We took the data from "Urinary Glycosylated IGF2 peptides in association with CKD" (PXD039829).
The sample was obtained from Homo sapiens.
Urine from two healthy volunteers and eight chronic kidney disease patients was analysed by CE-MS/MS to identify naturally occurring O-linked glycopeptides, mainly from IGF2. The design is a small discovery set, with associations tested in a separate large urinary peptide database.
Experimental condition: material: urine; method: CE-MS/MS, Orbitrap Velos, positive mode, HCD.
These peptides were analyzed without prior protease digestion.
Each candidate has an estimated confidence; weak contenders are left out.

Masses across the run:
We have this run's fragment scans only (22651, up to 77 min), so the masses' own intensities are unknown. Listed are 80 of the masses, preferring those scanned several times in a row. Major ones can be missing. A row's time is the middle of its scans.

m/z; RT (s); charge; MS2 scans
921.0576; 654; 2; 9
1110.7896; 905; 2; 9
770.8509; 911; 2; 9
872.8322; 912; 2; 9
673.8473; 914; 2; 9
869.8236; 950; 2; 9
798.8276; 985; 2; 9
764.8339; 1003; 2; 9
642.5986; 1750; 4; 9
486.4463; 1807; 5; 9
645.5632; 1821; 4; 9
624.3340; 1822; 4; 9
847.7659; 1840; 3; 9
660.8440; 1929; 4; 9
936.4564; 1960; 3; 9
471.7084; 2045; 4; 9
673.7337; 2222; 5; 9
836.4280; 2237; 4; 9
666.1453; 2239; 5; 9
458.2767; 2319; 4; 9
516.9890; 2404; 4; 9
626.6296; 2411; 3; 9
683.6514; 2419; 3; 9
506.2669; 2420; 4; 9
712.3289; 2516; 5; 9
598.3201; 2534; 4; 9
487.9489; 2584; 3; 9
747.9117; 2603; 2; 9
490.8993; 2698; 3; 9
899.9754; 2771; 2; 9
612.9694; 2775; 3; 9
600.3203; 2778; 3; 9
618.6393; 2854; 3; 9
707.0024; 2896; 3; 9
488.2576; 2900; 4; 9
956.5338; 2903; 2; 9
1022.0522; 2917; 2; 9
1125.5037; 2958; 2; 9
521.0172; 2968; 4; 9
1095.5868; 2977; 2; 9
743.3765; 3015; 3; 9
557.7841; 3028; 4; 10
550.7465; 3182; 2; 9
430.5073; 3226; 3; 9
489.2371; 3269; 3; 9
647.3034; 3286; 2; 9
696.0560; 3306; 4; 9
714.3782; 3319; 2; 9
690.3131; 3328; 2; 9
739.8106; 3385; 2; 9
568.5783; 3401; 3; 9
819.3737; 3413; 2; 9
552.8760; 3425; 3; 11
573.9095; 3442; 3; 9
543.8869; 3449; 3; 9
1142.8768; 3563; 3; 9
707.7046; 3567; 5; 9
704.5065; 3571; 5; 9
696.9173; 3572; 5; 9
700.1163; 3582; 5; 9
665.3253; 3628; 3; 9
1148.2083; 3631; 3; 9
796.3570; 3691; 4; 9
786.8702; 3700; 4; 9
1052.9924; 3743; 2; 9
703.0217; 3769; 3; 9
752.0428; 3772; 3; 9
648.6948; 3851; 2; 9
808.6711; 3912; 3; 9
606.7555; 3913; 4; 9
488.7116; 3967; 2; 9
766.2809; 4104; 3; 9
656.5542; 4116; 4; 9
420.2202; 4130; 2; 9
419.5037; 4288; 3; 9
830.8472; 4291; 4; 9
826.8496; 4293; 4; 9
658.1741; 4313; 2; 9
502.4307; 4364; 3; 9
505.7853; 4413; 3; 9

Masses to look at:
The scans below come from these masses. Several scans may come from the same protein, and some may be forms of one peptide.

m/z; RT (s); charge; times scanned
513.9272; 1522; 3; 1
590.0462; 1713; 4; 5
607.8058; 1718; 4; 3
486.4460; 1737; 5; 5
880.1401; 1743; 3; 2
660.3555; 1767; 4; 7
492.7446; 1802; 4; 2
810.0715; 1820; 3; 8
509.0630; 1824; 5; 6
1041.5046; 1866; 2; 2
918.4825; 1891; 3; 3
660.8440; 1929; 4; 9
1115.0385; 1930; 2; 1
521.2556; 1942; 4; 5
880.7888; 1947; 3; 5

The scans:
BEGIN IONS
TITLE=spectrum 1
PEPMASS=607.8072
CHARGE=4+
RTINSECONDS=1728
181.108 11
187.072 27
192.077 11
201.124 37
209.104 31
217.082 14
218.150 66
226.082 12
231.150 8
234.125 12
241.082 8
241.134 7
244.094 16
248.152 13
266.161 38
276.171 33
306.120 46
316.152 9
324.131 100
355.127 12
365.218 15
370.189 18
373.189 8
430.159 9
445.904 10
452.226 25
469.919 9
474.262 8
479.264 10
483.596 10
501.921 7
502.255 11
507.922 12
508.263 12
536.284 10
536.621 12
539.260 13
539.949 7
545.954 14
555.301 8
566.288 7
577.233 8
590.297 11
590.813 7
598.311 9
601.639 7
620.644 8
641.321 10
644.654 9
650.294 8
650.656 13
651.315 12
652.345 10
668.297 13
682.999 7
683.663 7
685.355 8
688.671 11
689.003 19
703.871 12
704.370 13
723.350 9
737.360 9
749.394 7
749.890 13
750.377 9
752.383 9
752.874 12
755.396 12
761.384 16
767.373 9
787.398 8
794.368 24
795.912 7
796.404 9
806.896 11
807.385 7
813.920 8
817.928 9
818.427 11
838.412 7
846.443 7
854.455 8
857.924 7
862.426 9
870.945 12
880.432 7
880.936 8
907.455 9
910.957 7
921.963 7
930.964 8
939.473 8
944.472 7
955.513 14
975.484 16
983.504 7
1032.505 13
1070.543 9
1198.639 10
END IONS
Candidate peptides:
#1 DAHKSEVAHRFKDLGEENFKA	0.99
Protein: Albumin (ALB, P02768)
Marked peaks:
* 218.150 = y2 +KA
* 365.218 = y3 +F
* 479.264 = y4 +N
* 737.360 = y6 +EE
* 794.368 = y7 +G
* 907.455 = y8 +L
* 795.912 = y13^2
* 187.072 = b2 +DA
* 324.131 = b3 +H
* 452.226 = b4 +K
* 539.260 = b5 +S
* 668.297 = b6 +E
* 767.373 = b7 +V
* 838.412 = b8 +A
* 566.288 = b10^2 +HR
* 703.871 = b12^2 +FK
* 761.384 = b13^2 +D
* 507.922 = b13^3
* 817.928 = b14^2 +L
* 846.443 = b15^2 +G
* 910.957 = b16^2 +E
* 975.484 = b17^2 +E
* 650.656 = b17^3
* 1032.505 = b18^2 +N
* 688.671 = b18^3
* 201.124 = y2-NH3
* 590.297 = y5-H2O
* 787.398 = y13-NH3^2
* 306.120 = b3-H2O
* 650.294 = b6-H2O
* 752.383 = b13-H2O^2
* 752.874 = b13-NH3^2
* 181.108 = int. AH-CO
* 209.104 = int. AH
* 217.082 = int. SE
* 226.082 = int. EN-H2O
* 244.094 = int. EN
* 266.161 = int. HK
* 276.171 = int. FK
* 316.152 = int. SEV
* 430.159 = int. GEEN
* 689.003 = b18^3 iso1
* 704.370 = b12^2 iso1
* 818.427 = b14^2 iso1

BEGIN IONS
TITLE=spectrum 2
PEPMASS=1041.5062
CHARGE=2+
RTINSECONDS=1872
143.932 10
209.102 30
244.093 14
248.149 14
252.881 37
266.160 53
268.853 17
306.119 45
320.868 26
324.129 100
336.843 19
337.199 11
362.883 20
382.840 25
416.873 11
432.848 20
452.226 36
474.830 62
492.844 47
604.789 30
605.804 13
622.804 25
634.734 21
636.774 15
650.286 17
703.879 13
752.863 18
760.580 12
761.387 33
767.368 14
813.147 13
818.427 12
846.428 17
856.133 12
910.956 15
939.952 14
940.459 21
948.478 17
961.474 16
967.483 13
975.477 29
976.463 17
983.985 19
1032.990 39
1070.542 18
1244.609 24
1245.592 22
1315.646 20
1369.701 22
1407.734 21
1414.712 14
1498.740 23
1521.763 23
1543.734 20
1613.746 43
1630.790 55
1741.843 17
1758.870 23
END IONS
Relative to scan 1, the neutral mass is about 346.20 Da lighter. The peaks in common include that scan's b3, b4, b7, b12^2, b13^2, b15^2 and b16^2. Shifted by that mass, divided by the ion's charge: that scan's y13^2 to 622.804 (y10^2 here).
Candidate peptides:
#1 DAHKSEVAHRFKDLGEEN	0.99
Protein: Albumin (ALB, P02768)
Marked peaks:
* 1244.609 = y10
* 622.804 = y10^2
* 1315.646 = y11 +A
* 1414.712 = y12 +V
* 1543.734 = y13 +E
* 1630.790 = y14 +S
* 1758.870 = y15 +K
* 948.478 = y16^2 +H
* 983.985 = y17^2 +A
* 324.129 = b3 +DAH
* 452.226 = b4 +K
* 767.368 = b7 +SEV
* 975.477 = b9 +AH
* 703.879 = b12^2 +RFK
* 1521.763 = b13 +D
* 761.387 = b13^2
* 846.428 = b15^2 +LG
* 910.956 = b16^2 +E
* 244.093 = y2-H2O
* 1613.746 = y14-NH3
* 1741.843 = y15-NH3
* 939.952 = y16-NH3^2
* 306.119 = b3-H2O
* 650.286 = b6-H2O
* 752.863 = b13-NH3^2
* 1032.990 = precursor-NH3^2
* 209.102 = int. AH
* 266.160 = int. HK
* 337.199 = int. AHK
* 940.459 = y16-NH3^2 iso1

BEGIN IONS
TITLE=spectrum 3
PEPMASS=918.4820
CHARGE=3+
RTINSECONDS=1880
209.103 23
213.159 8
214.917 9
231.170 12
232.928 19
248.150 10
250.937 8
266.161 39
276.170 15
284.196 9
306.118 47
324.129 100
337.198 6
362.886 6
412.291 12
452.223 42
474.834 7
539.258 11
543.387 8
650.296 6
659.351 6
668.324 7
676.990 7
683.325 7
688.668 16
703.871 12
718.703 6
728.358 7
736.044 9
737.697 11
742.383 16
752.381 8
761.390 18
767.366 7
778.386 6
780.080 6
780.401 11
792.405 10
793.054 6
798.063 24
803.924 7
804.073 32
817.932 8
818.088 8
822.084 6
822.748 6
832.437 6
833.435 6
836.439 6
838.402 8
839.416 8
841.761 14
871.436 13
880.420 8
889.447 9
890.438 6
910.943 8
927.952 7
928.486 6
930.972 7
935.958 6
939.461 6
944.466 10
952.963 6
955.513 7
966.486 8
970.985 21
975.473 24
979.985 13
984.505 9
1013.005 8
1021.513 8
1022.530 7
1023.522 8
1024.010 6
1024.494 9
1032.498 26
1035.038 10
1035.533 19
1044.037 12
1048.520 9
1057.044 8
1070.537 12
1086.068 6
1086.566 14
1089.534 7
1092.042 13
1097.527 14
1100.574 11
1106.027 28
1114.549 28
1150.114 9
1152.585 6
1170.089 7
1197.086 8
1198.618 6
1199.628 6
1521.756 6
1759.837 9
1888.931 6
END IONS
Compared with scan 1, the neutral mass is about 325.22 Da heavier. Shared peaks include that scan's b5, b7, b8, b12^2, b13^2, b14^2, b16^2 and b18^2. Shifted by that mass: that scan's y2 to 543.387 (y5 here).
Candidate peptides:
#1 DAHKSEVAHRFKDLGEENFKALVL	0.99
Protein: Albumin (ALB, P02768)
Marked peaks:
* 231.170 = y2 +VL
* 543.387 = y5 +KAL
* 324.129 = b3 +DAH
* 452.223 = b4 +K
* 539.258 = b5 +S
* 767.366 = b7 +EV
* 838.402 = b8 +A
* 975.473 = b9 +H
* 703.871 = b12^2 +RFK
* 1521.756 = b13 +D
* 761.390 = b13^2
* 817.932 = b14^2 +L
* 910.943 = b16^2 +GE
* 1032.498 = b18^2 +EN
* 1106.027 = b19^2 +F
* 1170.089 = b20^2 +K
* 213.159 = y2-H2O
* 306.118 = b3-H2O
* 650.296 = b6-H2O
* 1114.549 = b10-NH3
* 752.381 = b13-H2O^2
* 966.486 = b17-H2O^2
* 1097.527 = b19-NH3^2
* 1197.086 = b21-NH3^2
* 284.196 = int. ALV
* 337.198 = int. AHK
* 412.291 = int. KALV

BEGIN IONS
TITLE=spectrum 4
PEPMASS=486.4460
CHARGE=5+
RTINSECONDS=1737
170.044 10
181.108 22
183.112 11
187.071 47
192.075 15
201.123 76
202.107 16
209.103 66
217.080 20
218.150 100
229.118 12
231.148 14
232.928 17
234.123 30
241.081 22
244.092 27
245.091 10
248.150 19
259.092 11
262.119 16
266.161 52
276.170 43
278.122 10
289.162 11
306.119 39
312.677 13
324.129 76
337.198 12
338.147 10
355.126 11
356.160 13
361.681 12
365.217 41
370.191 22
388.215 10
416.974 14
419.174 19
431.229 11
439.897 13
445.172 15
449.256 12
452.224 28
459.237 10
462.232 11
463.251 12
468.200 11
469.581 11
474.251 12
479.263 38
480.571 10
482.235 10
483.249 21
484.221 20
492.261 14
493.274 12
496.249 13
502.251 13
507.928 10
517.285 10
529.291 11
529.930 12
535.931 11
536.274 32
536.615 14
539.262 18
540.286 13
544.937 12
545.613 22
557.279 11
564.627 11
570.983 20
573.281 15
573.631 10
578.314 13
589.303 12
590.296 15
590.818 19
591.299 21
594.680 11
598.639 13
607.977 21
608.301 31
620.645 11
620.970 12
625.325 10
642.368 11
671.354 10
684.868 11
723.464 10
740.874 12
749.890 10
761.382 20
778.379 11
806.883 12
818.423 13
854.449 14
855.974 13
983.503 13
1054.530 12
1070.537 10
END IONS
The same neutral mass as scan 1, at another charge and at about the same time. The peaks in common include scan 1's b3, b4, b5, b13^2, b13^3, y2, y3 and y4.
Candidate peptides:
#1 DAHKSEVAHRFKDLGEENFKA	0.99
Protein: Albumin (ALB, P02768)
Marked peaks:
* 218.150 = y2 +KA
* 365.217 = y3 +F
* 183.112 = y3^2
* 479.263 = y4 +N
* 608.301 = y5 +E
* 187.071 = b2 +DA
* 324.129 = b3 +H
* 452.224 = b4 +K
* 539.262 = b5 +S
* 469.581 = b12^3
* 761.382 = b13^2 +D
* 507.928 = b13^3
* 545.613 = b14^3 +L
* 564.627 = b15^3 +G
* 201.123 = y2-NH3
* 462.232 = y4-NH3
* 590.296 = y5-H2O
* 306.119 = b3-H2O
* 557.279 = b10-H2O^2
* 337.198 = int. AHK
* 482.235 = int. HKSE

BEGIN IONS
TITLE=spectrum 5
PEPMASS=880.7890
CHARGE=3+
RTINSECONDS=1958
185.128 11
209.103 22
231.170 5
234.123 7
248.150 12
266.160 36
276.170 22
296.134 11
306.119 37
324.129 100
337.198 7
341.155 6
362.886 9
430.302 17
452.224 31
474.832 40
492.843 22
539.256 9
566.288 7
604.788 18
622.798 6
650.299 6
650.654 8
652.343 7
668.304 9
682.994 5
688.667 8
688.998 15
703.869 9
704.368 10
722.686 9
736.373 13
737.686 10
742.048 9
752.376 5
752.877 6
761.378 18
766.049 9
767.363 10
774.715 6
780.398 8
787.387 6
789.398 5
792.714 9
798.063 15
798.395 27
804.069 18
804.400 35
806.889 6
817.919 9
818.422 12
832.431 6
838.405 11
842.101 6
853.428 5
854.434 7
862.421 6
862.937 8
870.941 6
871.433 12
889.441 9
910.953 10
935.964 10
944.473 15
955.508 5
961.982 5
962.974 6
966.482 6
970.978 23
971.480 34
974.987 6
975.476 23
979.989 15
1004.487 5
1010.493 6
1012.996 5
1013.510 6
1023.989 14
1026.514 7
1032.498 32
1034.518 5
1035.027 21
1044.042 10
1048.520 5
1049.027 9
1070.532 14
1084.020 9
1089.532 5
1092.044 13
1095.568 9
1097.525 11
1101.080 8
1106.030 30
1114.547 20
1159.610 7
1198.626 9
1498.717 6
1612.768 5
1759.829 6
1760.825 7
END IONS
Against scan 3, the neutral mass is about 113.08 Da lighter. The peaks in common include scan 3's b7, b8, b12^2, b13^2, b14^2, b16^2, b18^2 and b19^2. Shifted by that mass: that scan's y5 to 430.302 (y4 here).
Candidate peptides:
#1 DAHKSEVAHRFKDLGEENFKALV	0.99
Protein: Albumin (ALB, P02768)
Marked peaks:
* 231.170 = y2 +LV
* 430.302 = y4 +KA
* 324.129 = b3 +DAH
* 452.224 = b4 +K
* 539.256 = b5 +S
* 668.304 = b6 +E
* 767.363 = b7 +V
* 838.405 = b8 +A
* 566.288 = b10^2 +HR
* 703.869 = b12^2 +FK
* 761.378 = b13^2 +D
* 817.919 = b14^2 +L
* 910.953 = b16^2 +GE
* 1032.498 = b18^2 +EN
* 1106.030 = b19^2 +F
* 306.119 = b3-H2O
* 1114.547 = b10-NH3
* 752.376 = b13-H2O^2
* 1023.989 = b18-NH3^2
* 1097.525 = b19-NH3^2
* 296.134 = a3
* 337.198 = int. AHK
* 704.368 = b12^2 iso1
* 752.877 = b13-H2O^2 iso1
* 818.422 = b14^2 iso1

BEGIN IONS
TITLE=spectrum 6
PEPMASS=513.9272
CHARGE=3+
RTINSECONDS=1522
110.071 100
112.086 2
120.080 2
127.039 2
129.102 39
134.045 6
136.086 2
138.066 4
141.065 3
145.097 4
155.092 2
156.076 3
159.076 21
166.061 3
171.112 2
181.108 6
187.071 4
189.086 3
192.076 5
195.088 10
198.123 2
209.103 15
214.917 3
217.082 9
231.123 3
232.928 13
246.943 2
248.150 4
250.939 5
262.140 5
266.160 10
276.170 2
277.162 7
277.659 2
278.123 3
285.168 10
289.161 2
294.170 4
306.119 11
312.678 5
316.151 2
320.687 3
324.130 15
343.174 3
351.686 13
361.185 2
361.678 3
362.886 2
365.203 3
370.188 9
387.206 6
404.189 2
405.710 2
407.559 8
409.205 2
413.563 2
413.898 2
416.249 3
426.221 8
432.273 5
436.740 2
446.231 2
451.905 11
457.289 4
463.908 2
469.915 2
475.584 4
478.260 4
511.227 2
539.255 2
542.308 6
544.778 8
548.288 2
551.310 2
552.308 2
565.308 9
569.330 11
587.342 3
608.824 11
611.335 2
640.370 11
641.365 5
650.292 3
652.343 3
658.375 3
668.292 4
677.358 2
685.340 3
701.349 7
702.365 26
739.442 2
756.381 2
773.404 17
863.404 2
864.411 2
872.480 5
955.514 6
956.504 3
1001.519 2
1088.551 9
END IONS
Relative to scan 2, the neutral mass is about 542.24 Da lighter. The peaks in common include that scan's b3. Moved by the same mass, divided by the ion's charge: scan 2's y10 to 702.365 (y5 here), y10^2 to 351.686 (y5^2 here), y11 to 773.404 (y6 here), y12 to 872.480 (y7 here), y13 to 1001.519 (y8 here).
Candidate peptides:
#1 DAHKSEVAHRFKD	0.99
Protein: Albumin (ALB, P02768)
Marked peaks:
* 134.045 = y1 +D
* 262.140 = y2 +K
* 409.205 = y3 +F
* 565.308 = y4 +R
* 702.365 = y5 +H
* 351.686 = y5^2
* 773.404 = y6 +A
* 387.206 = y6^2
* 872.480 = y7 +V
* 436.740 = y7^2
* 1001.519 = y8 +E
* 1088.551 = y9 +S
* 544.778 = y9^2
* 608.824 = y10^2 +K
* 677.358 = y11^2 +H
* 451.905 = y11^3
* 475.584 = y12^3 +A
* 187.071 = b2 +DA
* 324.130 = b3 +H
* 539.255 = b5 +KS
* 668.292 = b6 +E
* 548.288 = y4-NH3
* 685.340 = y5-NH3
* 343.174 = y5-NH3^2
* 756.381 = y6-NH3
* 306.119 = b3-H2O
* 650.292 = b6-H2O
* 159.076 = a2
* 171.112 = int. VA
* 181.108 = int. AH-CO
* 189.086 = int. SE-CO
* 209.103 = int. AH
* 217.082 = int. SE
* 266.160 = int. HK
* 276.170 = int. FK
* 316.151 = int. SEV
* 365.203 = int. AHR
* 432.273 = int. RFK
* 569.330 = int. HRFK
* 110.071 = immonium H
* 112.086 = immonium R-NH3
* 120.080 = immonium F

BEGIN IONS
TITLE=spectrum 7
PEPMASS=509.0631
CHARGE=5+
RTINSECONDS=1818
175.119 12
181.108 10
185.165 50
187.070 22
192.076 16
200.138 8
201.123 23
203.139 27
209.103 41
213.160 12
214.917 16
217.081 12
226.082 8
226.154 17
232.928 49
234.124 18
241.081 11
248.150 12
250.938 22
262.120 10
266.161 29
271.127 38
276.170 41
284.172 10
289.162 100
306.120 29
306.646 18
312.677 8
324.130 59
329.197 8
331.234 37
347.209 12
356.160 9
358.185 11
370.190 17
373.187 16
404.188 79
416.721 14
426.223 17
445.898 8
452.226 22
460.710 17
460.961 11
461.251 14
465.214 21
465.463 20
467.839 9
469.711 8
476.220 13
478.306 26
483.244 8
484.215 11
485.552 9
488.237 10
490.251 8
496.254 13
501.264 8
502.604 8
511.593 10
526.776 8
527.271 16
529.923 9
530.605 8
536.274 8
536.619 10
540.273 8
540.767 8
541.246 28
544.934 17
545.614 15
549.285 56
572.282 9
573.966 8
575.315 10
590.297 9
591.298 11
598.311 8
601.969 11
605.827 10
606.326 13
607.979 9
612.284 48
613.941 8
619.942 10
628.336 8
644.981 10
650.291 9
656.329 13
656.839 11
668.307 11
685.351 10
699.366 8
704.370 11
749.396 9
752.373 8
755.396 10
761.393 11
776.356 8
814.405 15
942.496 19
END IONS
Against scan 5, the neutral mass is about 99.07 Da lighter. The peaks in common include scan 5's b3, b4, b6 and b13^2. Moved by the same mass: scan 5's y4 to 331.234 (y3 here).
Candidate peptides:
#1 DAHKSEVAHRFKDLGEENFKAL	0.90
Protein: Albumin (ALB, P02768)
Marked peaks:
* 203.139 = y2 +AL
* 331.234 = y3 +K
* 478.306 = y4 +F
* 187.070 = b2 +DA
* 324.130 = b3 +H
* 452.226 = b4 +K
* 668.307 = b6 +SE
* 488.237 = b9^2 +VAH
* 761.393 = b13^2
* 545.614 = b14^3 +L
* 575.315 = y5-NH3
* 704.370 = y6-NH3
* 416.721 = y7-H2O^2
* 306.120 = b3-H2O
* 650.291 = b6-H2O
* 752.373 = b13-H2O^2

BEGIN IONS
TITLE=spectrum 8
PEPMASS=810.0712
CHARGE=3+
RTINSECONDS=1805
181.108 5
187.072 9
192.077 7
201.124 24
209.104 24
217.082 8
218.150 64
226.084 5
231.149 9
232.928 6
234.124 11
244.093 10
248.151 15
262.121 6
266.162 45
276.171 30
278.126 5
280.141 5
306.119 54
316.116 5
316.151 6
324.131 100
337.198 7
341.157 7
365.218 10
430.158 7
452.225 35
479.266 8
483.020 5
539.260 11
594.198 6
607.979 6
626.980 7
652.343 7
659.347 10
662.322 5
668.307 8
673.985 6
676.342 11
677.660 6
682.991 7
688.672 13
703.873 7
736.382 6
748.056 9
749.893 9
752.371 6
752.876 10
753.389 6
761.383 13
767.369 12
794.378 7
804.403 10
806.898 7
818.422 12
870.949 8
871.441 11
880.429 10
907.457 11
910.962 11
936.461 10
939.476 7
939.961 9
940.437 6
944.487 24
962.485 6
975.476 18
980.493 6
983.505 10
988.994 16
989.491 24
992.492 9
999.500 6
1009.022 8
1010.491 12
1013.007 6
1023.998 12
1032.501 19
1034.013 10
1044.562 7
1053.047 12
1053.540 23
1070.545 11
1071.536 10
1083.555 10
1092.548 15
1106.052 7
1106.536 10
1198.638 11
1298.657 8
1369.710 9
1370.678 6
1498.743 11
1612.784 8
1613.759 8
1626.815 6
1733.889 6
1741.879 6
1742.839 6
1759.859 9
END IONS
The same neutral mass as scan 4, at another charge. Recurring here: that scan's b2, b3, b4, b5, b13^2, y2, y3 and y4.
Candidate peptides:
#1 DAHKSEVAHRFKDLGEENFKA	0.99
Protein: Albumin (ALB, P02768)
Marked peaks:
* 218.150 = y2 +KA
* 365.218 = y3 +F
* 479.266 = y4 +N
* 794.378 = y7 +GEE
* 907.457 = y8 +L
* 988.994 = y17^2
* 1053.047 = y18^2 +K
* 748.056 = y19^3 +H
* 187.072 = b2 +DA
* 324.131 = b3 +H
* 452.225 = b4 +K
* 539.260 = b5 +S
* 668.307 = b6 +E
* 767.369 = b7 +V
* 975.476 = b9 +AH
* 703.873 = b12^2 +RFK
* 761.383 = b13^2 +D
* 910.962 = b16^2 +LGE
* 1032.501 = b18^2 +EN
* 1106.052 = b19^2 +F
* 201.124 = y2-NH3
* 936.461 = y16-H2O^2
* 980.493 = y17-NH3^2
* 306.119 = b3-H2O
* 752.371 = b13-H2O^2
* 752.876 = b13-NH3^2
* 1023.998 = b18-NH3^2
* 804.403 = precursor-NH3^3
* 181.108 = int. AH-CO
* 209.104 = int. AH
* 217.082 = int. SE
* 226.084 = int. EN-H2O
* 234.124 = int. NF-CO
* 244.093 = int. EN
* 262.121 = int. NF
* 266.162 = int. HK
* 276.171 = int. FK
* 316.116 = int. GEE
* 316.151 = int. SEV
* 337.198 = int. AHK
* 430.158 = int. GEEN
* 989.491 = y17^2 iso1
* 1053.540 = y18^2 iso1

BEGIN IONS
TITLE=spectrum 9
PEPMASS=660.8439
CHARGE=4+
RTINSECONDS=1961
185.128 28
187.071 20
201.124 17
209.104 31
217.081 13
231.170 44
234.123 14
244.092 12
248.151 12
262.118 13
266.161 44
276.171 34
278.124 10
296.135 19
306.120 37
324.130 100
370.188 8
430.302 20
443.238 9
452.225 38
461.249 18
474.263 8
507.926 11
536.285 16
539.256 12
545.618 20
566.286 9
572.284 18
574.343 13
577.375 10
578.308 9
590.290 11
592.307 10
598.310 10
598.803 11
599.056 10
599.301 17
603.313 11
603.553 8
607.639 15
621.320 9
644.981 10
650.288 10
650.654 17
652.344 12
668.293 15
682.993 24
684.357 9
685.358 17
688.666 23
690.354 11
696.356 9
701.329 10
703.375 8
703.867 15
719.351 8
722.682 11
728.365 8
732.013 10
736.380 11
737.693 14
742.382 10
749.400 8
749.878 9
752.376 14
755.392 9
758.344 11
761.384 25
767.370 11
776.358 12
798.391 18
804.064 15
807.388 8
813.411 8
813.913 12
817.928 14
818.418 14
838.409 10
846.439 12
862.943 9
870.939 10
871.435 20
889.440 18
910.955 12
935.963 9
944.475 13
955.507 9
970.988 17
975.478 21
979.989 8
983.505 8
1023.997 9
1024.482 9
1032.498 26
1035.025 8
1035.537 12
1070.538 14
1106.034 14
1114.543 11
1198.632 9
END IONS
The same neutral mass as scan 5, in a different charge state and at about the same time. Recurring here: scan 5's b12^2, b13^2, b14^2, b16^2, b18^2, b19^2, y2 and y4.
Candidate peptides:
#1 DAHKSEVAHRFKDLGEENFKALV	0.99
Protein: Albumin (ALB, P02768)
Marked peaks:
* 231.170 = y2 +LV
* 430.302 = y4 +KA
* 577.375 = y5 +F
* 755.392 = y13^2
* 187.071 = b2 +DA
* 324.130 = b3 +H
* 452.225 = b4 +K
* 539.256 = b5 +S
* 668.293 = b6 +E
* 767.370 = b7 +V
* 838.409 = b8 +A
* 566.286 = b10^2 +HR
* 703.867 = b12^2 +FK
* 761.384 = b13^2 +D
* 507.926 = b13^3
* 817.928 = b14^2 +L
* 545.618 = b14^3
* 846.439 = b15^2 +G
* 910.955 = b16^2 +E
* 607.639 = b16^3
* 650.654 = b17^3 +E
* 1032.498 = b18^2 +N
* 688.666 = b18^3
* 1106.034 = b19^2 +F
* 737.693 = b19^3
* 804.064 = b21^3 +KA
* 306.120 = b3-H2O
* 650.288 = b6-H2O
* 1114.543 = b10-NH3
* 752.376 = b13-H2O^2
* 1023.997 = b18-NH3^2
* 296.135 = a3
* 185.128 = int. AL
* 209.104 = int. AH
* 217.081 = int. SE
* 234.123 = int. NF-CO
* 244.092 = int. EN
* 262.118 = int. NF
* 266.161 = int. HK
* 276.171 = int. FK
* 461.249 = int. NFKA

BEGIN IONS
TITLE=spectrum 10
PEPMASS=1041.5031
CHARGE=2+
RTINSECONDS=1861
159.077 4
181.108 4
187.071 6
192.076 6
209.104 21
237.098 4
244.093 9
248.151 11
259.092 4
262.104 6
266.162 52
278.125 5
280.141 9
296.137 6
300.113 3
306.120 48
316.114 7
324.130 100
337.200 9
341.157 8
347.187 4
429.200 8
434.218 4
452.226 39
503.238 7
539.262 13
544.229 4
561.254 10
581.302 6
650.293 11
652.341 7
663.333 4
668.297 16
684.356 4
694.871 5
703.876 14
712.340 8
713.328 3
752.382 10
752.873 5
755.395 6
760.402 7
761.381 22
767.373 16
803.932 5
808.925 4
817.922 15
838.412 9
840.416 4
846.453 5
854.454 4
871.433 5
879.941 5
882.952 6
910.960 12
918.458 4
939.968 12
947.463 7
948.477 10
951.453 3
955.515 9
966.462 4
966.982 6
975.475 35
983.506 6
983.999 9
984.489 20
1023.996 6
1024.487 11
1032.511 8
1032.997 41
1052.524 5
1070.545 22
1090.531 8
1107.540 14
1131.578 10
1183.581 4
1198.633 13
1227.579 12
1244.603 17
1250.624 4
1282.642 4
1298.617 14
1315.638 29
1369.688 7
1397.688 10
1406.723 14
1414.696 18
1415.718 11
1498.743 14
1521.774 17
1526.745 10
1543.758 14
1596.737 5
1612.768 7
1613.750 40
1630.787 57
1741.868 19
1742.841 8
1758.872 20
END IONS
Same precursor as scan 2 and at about the same time. Shared peaks include scan 2's y10, y11, y12, y13, y14, y15, y16^2 and y17^2.
Candidate peptides:
#1 DAHKSEVAHRFKDLGEEN	0.99
Protein: Albumin (ALB, P02768)
Marked peaks:
* 262.104 = y2 +EN
* 561.254 = y5 +LGE
* 951.453 = y8 +FKD
* 1107.540 = y9 +R
* 1244.603 = y10 +H
* 1315.638 = y11 +A
* 1414.696 = y12 +V
* 1543.758 = y13 +E
* 1630.787 = y14 +S
* 1758.872 = y15 +K
* 879.941 = y15^2
* 948.477 = y16^2 +H
* 983.999 = y17^2 +A
* 187.071 = b2 +DA
* 324.130 = b3 +H
* 452.226 = b4 +K
* 539.262 = b5 +S
* 668.297 = b6 +E
* 767.373 = b7 +V
* 838.412 = b8 +A
* 975.475 = b9 +H
* 1131.578 = b10 +R
* 1406.723 = b12 +FK
* 703.876 = b12^2
* 1521.774 = b13 +D
* 761.381 = b13^2
* 817.922 = b14^2 +L
* 910.960 = b16^2 +GE
* 244.093 = y2-H2O
* 544.229 = y5-NH3
* 1090.531 = y9-NH3
* 1227.579 = y10-NH3
* 1298.617 = y11-NH3
* 1397.688 = y12-NH3
* 1526.745 = y13-NH3
* 1612.768 = y14-H2O
* 1613.750 = y14-NH3
* 1741.868 = y15-NH3
* 871.433 = y15-NH3^2
* 939.968 = y16-NH3^2
* 306.120 = b3-H2O
* 434.218 = b4-H2O
* 650.293 = b6-H2O
* 694.871 = b12-H2O^2
* 752.382 = b13-H2O^2
* 752.873 = b13-NH3^2
* 808.925 = b14-H2O^2
* 966.462 = b17-H2O^2
* 966.982 = b17-NH3^2
* 159.077 = a2
* 296.137 = a3
* 1032.511 = precursor-H2O^2
* 1032.997 = precursor-NH3^2
* 181.108 = int. AH-CO
* 209.104 = int. AH
* 259.092 = int. EE
* 266.162 = int. HK
* 316.114 = int. GEE
* 337.200 = int. AHK
* 429.200 = int. LGEE

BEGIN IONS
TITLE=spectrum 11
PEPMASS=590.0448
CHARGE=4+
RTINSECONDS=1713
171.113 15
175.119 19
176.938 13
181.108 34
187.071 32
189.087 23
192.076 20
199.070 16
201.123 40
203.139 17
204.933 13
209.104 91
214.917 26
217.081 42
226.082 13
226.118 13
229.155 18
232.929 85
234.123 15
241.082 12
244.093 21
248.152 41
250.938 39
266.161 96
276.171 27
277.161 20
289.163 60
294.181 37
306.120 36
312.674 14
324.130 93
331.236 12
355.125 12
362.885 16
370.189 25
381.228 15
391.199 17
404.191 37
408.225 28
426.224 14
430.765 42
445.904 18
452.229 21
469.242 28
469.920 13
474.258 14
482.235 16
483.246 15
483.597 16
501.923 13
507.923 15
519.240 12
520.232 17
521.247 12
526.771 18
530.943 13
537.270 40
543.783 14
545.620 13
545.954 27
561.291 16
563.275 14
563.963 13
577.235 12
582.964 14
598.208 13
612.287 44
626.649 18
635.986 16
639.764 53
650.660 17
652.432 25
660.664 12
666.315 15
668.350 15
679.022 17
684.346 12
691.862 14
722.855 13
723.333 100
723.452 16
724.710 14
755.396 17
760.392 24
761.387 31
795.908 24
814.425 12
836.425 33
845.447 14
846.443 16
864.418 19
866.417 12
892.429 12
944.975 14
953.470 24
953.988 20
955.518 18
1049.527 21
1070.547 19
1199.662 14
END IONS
Compared with scan 8, this peptide measures about 71.04 Da lighter. Recurring here: scan 8's b2, b3, b4 and b13^2. Shifted by that mass, divided by the ion's charge: scan 8's y3 to 294.181 (y2 here), y4 to 408.225 (y3 here), y7 to 723.333 (y6 here), y8 to 836.425 (y7 here), y17^2 to 953.470 (y16^2 here).
Candidate peptides:
#1 DAHKSEVAHRFKDLGEENFK	0.99
Protein: Albumin (ALB, P02768)
Marked peaks:
* 294.181 = y2 +FK
* 408.225 = y3 +N
* 537.270 = y4 +E
* 666.315 = y5 +E
* 723.333 = y6 +G
* 836.425 = y7 +L
* 691.862 = y11^2
* 760.392 = y12^2 +H
* 795.908 = y13^2 +A
* 530.943 = y13^3
* 845.447 = y14^2 +V
* 563.963 = y14^3
* 953.470 = y16^2 +SE
* 635.986 = y16^3
* 561.291 = y19^4 +AHK
* 187.071 = b2 +DA
* 324.130 = b3 +H
* 452.229 = b4 +K
* 761.387 = b13^2
* 507.923 = b13^3
* 545.620 = b14^3 +L
* 846.443 = b15^2 +G
* 650.660 = b17^3 +EE
* 276.171 = y2-H2O
* 277.161 = y2-NH3
* 391.199 = y3-NH3
* 520.232 = y4-NH3
* 944.975 = y16-NH3^2
* 306.120 = b3-H2O
* 521.247 = b5-H2O
* 482.235 = int. HKSE

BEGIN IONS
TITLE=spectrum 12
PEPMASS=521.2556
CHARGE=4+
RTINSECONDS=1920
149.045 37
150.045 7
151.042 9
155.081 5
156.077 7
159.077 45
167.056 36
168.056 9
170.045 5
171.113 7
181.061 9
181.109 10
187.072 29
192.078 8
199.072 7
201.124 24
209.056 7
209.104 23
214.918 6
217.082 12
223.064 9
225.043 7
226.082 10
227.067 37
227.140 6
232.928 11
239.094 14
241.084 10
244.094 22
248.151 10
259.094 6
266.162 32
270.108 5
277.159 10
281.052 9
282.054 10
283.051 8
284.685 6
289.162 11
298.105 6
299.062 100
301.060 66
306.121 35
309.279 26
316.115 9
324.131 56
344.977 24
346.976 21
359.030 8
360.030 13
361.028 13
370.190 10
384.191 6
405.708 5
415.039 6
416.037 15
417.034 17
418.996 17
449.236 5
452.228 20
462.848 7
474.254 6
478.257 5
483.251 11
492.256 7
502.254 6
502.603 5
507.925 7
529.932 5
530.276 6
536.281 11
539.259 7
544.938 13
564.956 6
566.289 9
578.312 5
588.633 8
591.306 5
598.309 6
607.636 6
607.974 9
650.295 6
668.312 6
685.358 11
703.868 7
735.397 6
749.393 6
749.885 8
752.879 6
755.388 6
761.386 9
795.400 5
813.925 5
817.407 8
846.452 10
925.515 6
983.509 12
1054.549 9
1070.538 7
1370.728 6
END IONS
The same neutral mass as scan 10, in a different charge state. Recurring here: that scan's b2, b3, b4, b5, b12^2 and b13^2.
Candidate peptides:
#1 DAHKSEVAHRFKDLGEEN	0.99
Protein: Albumin (ALB, P02768)
Marked peaks:
* 187.072 = b2 +DA
* 324.131 = b3 +H
* 452.228 = b4 +K
* 539.259 = b5 +S
* 384.191 = b7^2 +EV
* 566.289 = b10^2 +AHR
* 703.868 = b12^2 +FK
* 761.386 = b13^2 +D
* 507.925 = b13^3
* 607.636 = b16^3 +LGE
* 244.094 = y2-H2O
* 306.121 = b3-H2O
* 650.295 = b6-H2O
* 752.879 = b13-NH3^2
* 159.077 = a2
* 298.105 = int. GEE-H2O
* 316.115 = int. GEE
* 607.974 = b16^3 iso1

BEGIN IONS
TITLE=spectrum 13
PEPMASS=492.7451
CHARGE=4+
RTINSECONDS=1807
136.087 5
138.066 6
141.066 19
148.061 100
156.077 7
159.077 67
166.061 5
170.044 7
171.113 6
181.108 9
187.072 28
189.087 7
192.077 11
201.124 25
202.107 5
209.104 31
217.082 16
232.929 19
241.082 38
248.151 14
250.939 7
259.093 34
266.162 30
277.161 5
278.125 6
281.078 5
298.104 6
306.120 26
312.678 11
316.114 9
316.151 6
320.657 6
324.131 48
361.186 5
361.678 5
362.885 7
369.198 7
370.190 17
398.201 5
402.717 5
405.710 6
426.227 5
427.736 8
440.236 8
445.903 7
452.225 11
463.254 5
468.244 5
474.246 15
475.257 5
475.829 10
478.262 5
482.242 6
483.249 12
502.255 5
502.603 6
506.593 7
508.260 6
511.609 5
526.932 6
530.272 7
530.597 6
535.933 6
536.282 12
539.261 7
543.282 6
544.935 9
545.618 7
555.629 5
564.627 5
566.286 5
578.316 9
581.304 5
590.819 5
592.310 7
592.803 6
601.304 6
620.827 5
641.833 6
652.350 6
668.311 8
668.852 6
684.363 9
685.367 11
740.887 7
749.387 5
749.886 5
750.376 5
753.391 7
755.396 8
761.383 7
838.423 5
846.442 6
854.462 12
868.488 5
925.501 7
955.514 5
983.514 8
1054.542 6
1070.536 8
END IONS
Against scan 10, this peptide measures about 114.04 Da lighter. Shared peaks include that scan's b2, b3, b4, b5 and b13^2. Shifted by that mass: scan 10's y2 to 148.061 (y1 here).
Candidate peptides:
#1 DAHKSEVAHRFKDLGEE	0.99
Protein: Albumin (ALB, P02768)
Marked peaks:
* 148.061 = y1 +E
* 601.304 = y10^2
* 187.072 = b2 +DA
* 324.131 = b3 +H
* 452.225 = b4 +K
* 539.261 = b5 +S
* 566.286 = b10^2
* 761.383 = b13^2 +FKD
* 545.618 = b14^3 +L
* 846.442 = b15^2 +G
* 564.627 = b15^3
* 259.093 = y2-H2O
* 316.114 = y3-H2O
* 641.833 = y11-H2O^2
* 306.120 = b3-H2O
* 159.077 = a2
* 316.151 = int. SEV

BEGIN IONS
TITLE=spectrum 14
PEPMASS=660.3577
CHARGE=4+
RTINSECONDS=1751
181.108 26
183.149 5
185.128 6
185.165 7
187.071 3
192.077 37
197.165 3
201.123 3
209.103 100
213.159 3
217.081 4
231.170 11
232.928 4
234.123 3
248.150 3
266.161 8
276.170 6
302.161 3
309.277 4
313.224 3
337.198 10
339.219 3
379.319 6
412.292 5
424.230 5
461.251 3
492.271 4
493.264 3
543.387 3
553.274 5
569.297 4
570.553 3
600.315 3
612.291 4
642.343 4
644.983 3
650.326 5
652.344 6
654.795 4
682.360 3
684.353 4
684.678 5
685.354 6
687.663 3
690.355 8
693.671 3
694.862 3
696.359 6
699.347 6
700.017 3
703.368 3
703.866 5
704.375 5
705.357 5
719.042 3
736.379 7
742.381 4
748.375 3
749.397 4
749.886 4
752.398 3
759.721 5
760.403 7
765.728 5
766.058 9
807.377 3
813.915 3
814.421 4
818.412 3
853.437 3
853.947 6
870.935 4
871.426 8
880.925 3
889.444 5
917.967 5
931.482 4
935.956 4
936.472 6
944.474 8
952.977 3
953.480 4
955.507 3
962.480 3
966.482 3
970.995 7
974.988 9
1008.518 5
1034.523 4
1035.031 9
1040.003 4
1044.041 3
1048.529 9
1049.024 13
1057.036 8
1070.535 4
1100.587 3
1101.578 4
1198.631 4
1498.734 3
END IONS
Compared with scan 3, this peptide measures about 115.02 Da lighter. Shared peaks include that scan's y2 and y5. Moved by the same mass, divided by the ion's charge: that scan's b3 to 209.103 (b2 here), b4 to 337.198 (b3 here), b5 to 424.230 (b4 here), b7 to 652.344 (b6 here), b13^2 to 703.866 (b12^2 here).
Candidate peptides:
#1 AHKSEVAHRFKDLGEENFKALVL	0.99
Protein: Albumin (ALB, P02768)
Marked peaks:
* 231.170 = y2 +VL
* 543.387 = y5 +KAL
* 209.103 = b2 +AH
* 337.198 = b3 +K
* 424.230 = b4 +S
* 553.274 = b5 +E
* 652.344 = b6 +V
* 703.866 = b12^2
* 760.403 = b13^2 +L
* 853.437 = b15^2 +GE
* 569.297 = b15^3
* 917.967 = b16^2 +E
* 974.988 = b17^2 +N
* 650.326 = b17^3
* 1048.529 = b18^2 +F
* 699.347 = b18^3
* 765.728 = b20^3 +KA
* 213.159 = y2-H2O
* 1101.578 = y10-H2O
* 705.357 = b7-H2O
* 694.862 = b12-H2O^2
* 966.482 = b17-NH3^2
* 1040.003 = b18-NH3^2
* 181.108 = a2
* 313.224 = int. KAL
* 412.292 = int. KALV
* 461.251 = int. NFKA
* 766.058 = b20^3 iso1
* 1049.024 = b18^2 iso1

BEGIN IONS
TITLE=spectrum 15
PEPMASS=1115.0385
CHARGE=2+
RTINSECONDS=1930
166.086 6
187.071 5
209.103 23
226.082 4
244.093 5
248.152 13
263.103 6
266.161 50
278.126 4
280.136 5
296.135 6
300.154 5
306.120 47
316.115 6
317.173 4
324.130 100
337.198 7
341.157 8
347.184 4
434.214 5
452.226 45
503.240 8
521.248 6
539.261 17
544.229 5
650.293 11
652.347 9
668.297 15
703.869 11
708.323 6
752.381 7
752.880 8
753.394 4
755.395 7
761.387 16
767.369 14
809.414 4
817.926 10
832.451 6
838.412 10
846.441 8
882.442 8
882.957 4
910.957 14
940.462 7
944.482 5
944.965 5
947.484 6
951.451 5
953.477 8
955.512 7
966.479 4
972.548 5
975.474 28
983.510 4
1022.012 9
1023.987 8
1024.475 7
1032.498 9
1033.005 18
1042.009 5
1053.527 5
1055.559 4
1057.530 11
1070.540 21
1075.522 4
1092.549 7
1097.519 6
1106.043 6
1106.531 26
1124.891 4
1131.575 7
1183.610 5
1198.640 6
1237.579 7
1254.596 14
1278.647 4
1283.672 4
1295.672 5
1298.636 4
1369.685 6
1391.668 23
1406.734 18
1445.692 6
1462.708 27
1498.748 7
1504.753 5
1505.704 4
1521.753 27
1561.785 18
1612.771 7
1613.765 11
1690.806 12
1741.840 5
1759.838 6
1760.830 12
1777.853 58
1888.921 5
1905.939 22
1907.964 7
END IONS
Against scan 11, the neutral mass is about 128.09 Da lighter. The peaks in common include that scan's b2, b3, b4, b13^2 and b15^2. Shifted by that mass: scan 11's y7 to 708.323 (y6 here).
Candidate peptides:
#1 DAHKSEVAHRFKDLGEENF	0.99
Protein: Albumin (ALB, P02768)
Marked peaks:
* 166.086 = y1 +F
* 708.323 = y6
* 951.451 = y8 +KD
* 1254.596 = y10 +RF
* 1391.668 = y11 +H
* 1462.708 = y12 +A
* 1561.785 = y13 +V
* 1690.806 = y14 +E
* 1777.853 = y15 +S
* 1905.939 = y16 +K
* 953.477 = y16^2
* 1022.012 = y17^2 +H
* 1057.530 = y18^2 +A
* 187.071 = b2 +DA
* 324.130 = b3 +H
* 452.226 = b4 +K
* 539.261 = b5 +S
* 668.297 = b6 +E
* 767.369 = b7 +V
* 838.412 = b8 +A
* 975.474 = b9 +H
* 1131.575 = b10 +R
* 1278.647 = b11 +F
* 1406.734 = b12 +K
* 703.869 = b12^2
* 1521.753 = b13 +D
* 761.387 = b13^2
* 817.926 = b14^2 +L
* 846.441 = b15^2 +G
* 910.957 = b16^2 +E
* 1032.498 = b18^2 +EN
* 263.103 = y2-NH3
* 1237.579 = y10-NH3
* 1445.692 = y12-NH3
* 1759.838 = y15-H2O
* 1760.830 = y15-NH3
* 1888.921 = y16-NH3
* 944.482 = y16-H2O^2
* 944.965 = y16-NH3^2
* 306.120 = b3-H2O
* 434.214 = b4-H2O
* 521.248 = b5-H2O
* 650.293 = b6-H2O
* 1504.753 = b13-NH3
* 752.381 = b13-H2O^2
* 752.880 = b13-NH3^2
* 809.414 = b14-NH3^2
* 966.479 = b17-H2O^2
* 1023.987 = b18-NH3^2
* 296.135 = a3
* 1106.043 = precursor-H2O^2
* 1106.531 = precursor-NH3^2
* 209.103 = int. AH
* 226.082 = int. EN-H2O
* 244.093 = int. EN
* 266.161 = int. HK
* 300.154 = int. EVA
* 316.115 = int. GEE
* 337.198 = int. AHK
* 1033.005 = b18^2 iso1

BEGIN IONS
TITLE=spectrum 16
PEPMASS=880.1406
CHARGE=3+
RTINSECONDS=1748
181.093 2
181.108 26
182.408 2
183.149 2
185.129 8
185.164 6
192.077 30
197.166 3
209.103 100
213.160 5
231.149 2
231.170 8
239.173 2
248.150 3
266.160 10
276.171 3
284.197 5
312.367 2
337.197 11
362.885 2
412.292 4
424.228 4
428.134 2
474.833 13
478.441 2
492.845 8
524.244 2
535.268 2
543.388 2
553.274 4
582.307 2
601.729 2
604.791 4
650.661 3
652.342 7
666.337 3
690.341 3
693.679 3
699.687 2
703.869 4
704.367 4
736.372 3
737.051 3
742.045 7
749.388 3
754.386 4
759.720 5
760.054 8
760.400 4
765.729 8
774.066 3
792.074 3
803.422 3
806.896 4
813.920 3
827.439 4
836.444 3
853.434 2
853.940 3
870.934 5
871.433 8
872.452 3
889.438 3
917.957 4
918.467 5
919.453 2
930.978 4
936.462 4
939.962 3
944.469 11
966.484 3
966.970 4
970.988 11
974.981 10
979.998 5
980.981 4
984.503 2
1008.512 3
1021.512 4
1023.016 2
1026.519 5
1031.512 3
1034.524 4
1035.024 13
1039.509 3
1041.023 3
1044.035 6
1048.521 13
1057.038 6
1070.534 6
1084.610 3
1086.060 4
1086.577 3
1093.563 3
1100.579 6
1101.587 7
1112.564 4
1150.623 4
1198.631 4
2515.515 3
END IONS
Same neutral mass as scan 14, in a different charge state and at about the same time. The peaks in common include that scan's b12^2, b13^2, b15^2, b16^2, b17^2, b18^2, y2 and y5.
Candidate peptides:
#1 AHKSEVAHRFKDLGEENFKALVL	0.99
Protein: Albumin (ALB, P02768)
Marked peaks:
* 231.170 = y2 +VL
* 543.388 = y5 +KAL
* 209.103 = b2 +AH
* 337.197 = b3 +K
* 424.228 = b4 +S
* 553.274 = b5 +E
* 652.342 = b6 +V
* 582.307 = b10^2
* 703.869 = b12^2 +KD
* 760.400 = b13^2 +L
* 853.434 = b15^2 +GE
* 917.957 = b16^2 +E
* 974.981 = b17^2 +N
* 1048.521 = b18^2 +F
* 1112.564 = b19^2 +K
* 213.160 = y2-H2O
* 1101.587 = y10-H2O
* 803.422 = y14-NH3^2
* 535.268 = b5-H2O
* 966.484 = b17-NH3^2
* 1039.509 = b18-H2O^2
* 181.108 = a2
* 284.197 = int. ALV
* 412.292 = int. KALV
* 704.367 = b12^2 iso1
* 853.940 = b15^2 iso1
* 918.467 = b16^2 iso1

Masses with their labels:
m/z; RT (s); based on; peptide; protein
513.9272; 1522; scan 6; DAHKSEVAHRFKD; ALB
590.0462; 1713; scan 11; DAHKSEVAHRFKDLGEENFK; ALB
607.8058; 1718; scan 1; DAHKSEVAHRFKDLGEENFKA; ALB
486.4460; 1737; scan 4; DAHKSEVAHRFKDLGEENFKA; ALB
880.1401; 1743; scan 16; AHKSEVAHRFKDLGEENFKALVL; ALB
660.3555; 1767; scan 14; AHKSEVAHRFKDLGEENFKALVL; ALB
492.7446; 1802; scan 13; DAHKSEVAHRFKDLGEE; ALB
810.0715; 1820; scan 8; DAHKSEVAHRFKDLGEENFKA; ALB
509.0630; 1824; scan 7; DAHKSEVAHRFKDLGEENFKAL; ALB
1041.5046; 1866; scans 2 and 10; DAHKSEVAHRFKDLGEEN; ALB
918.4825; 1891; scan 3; DAHKSEVAHRFKDLGEENFKALVL; ALB
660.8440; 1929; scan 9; DAHKSEVAHRFKDLGEENFKALV; ALB
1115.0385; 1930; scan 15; DAHKSEVAHRFKDLGEENF; ALB
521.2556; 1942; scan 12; DAHKSEVAHRFKDLGEEN; ALB
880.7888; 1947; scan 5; DAHKSEVAHRFKDLGEENFKALV; ALB

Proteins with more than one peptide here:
- Scans 1, 2, 3, 4, 5, 6, 7, 8, 9, 10, 11, 12, 13, 14, 15 and 16: 10 peptides of Albumin (ALB, P02768). These scans cover residues 25-48 of its 609 residues.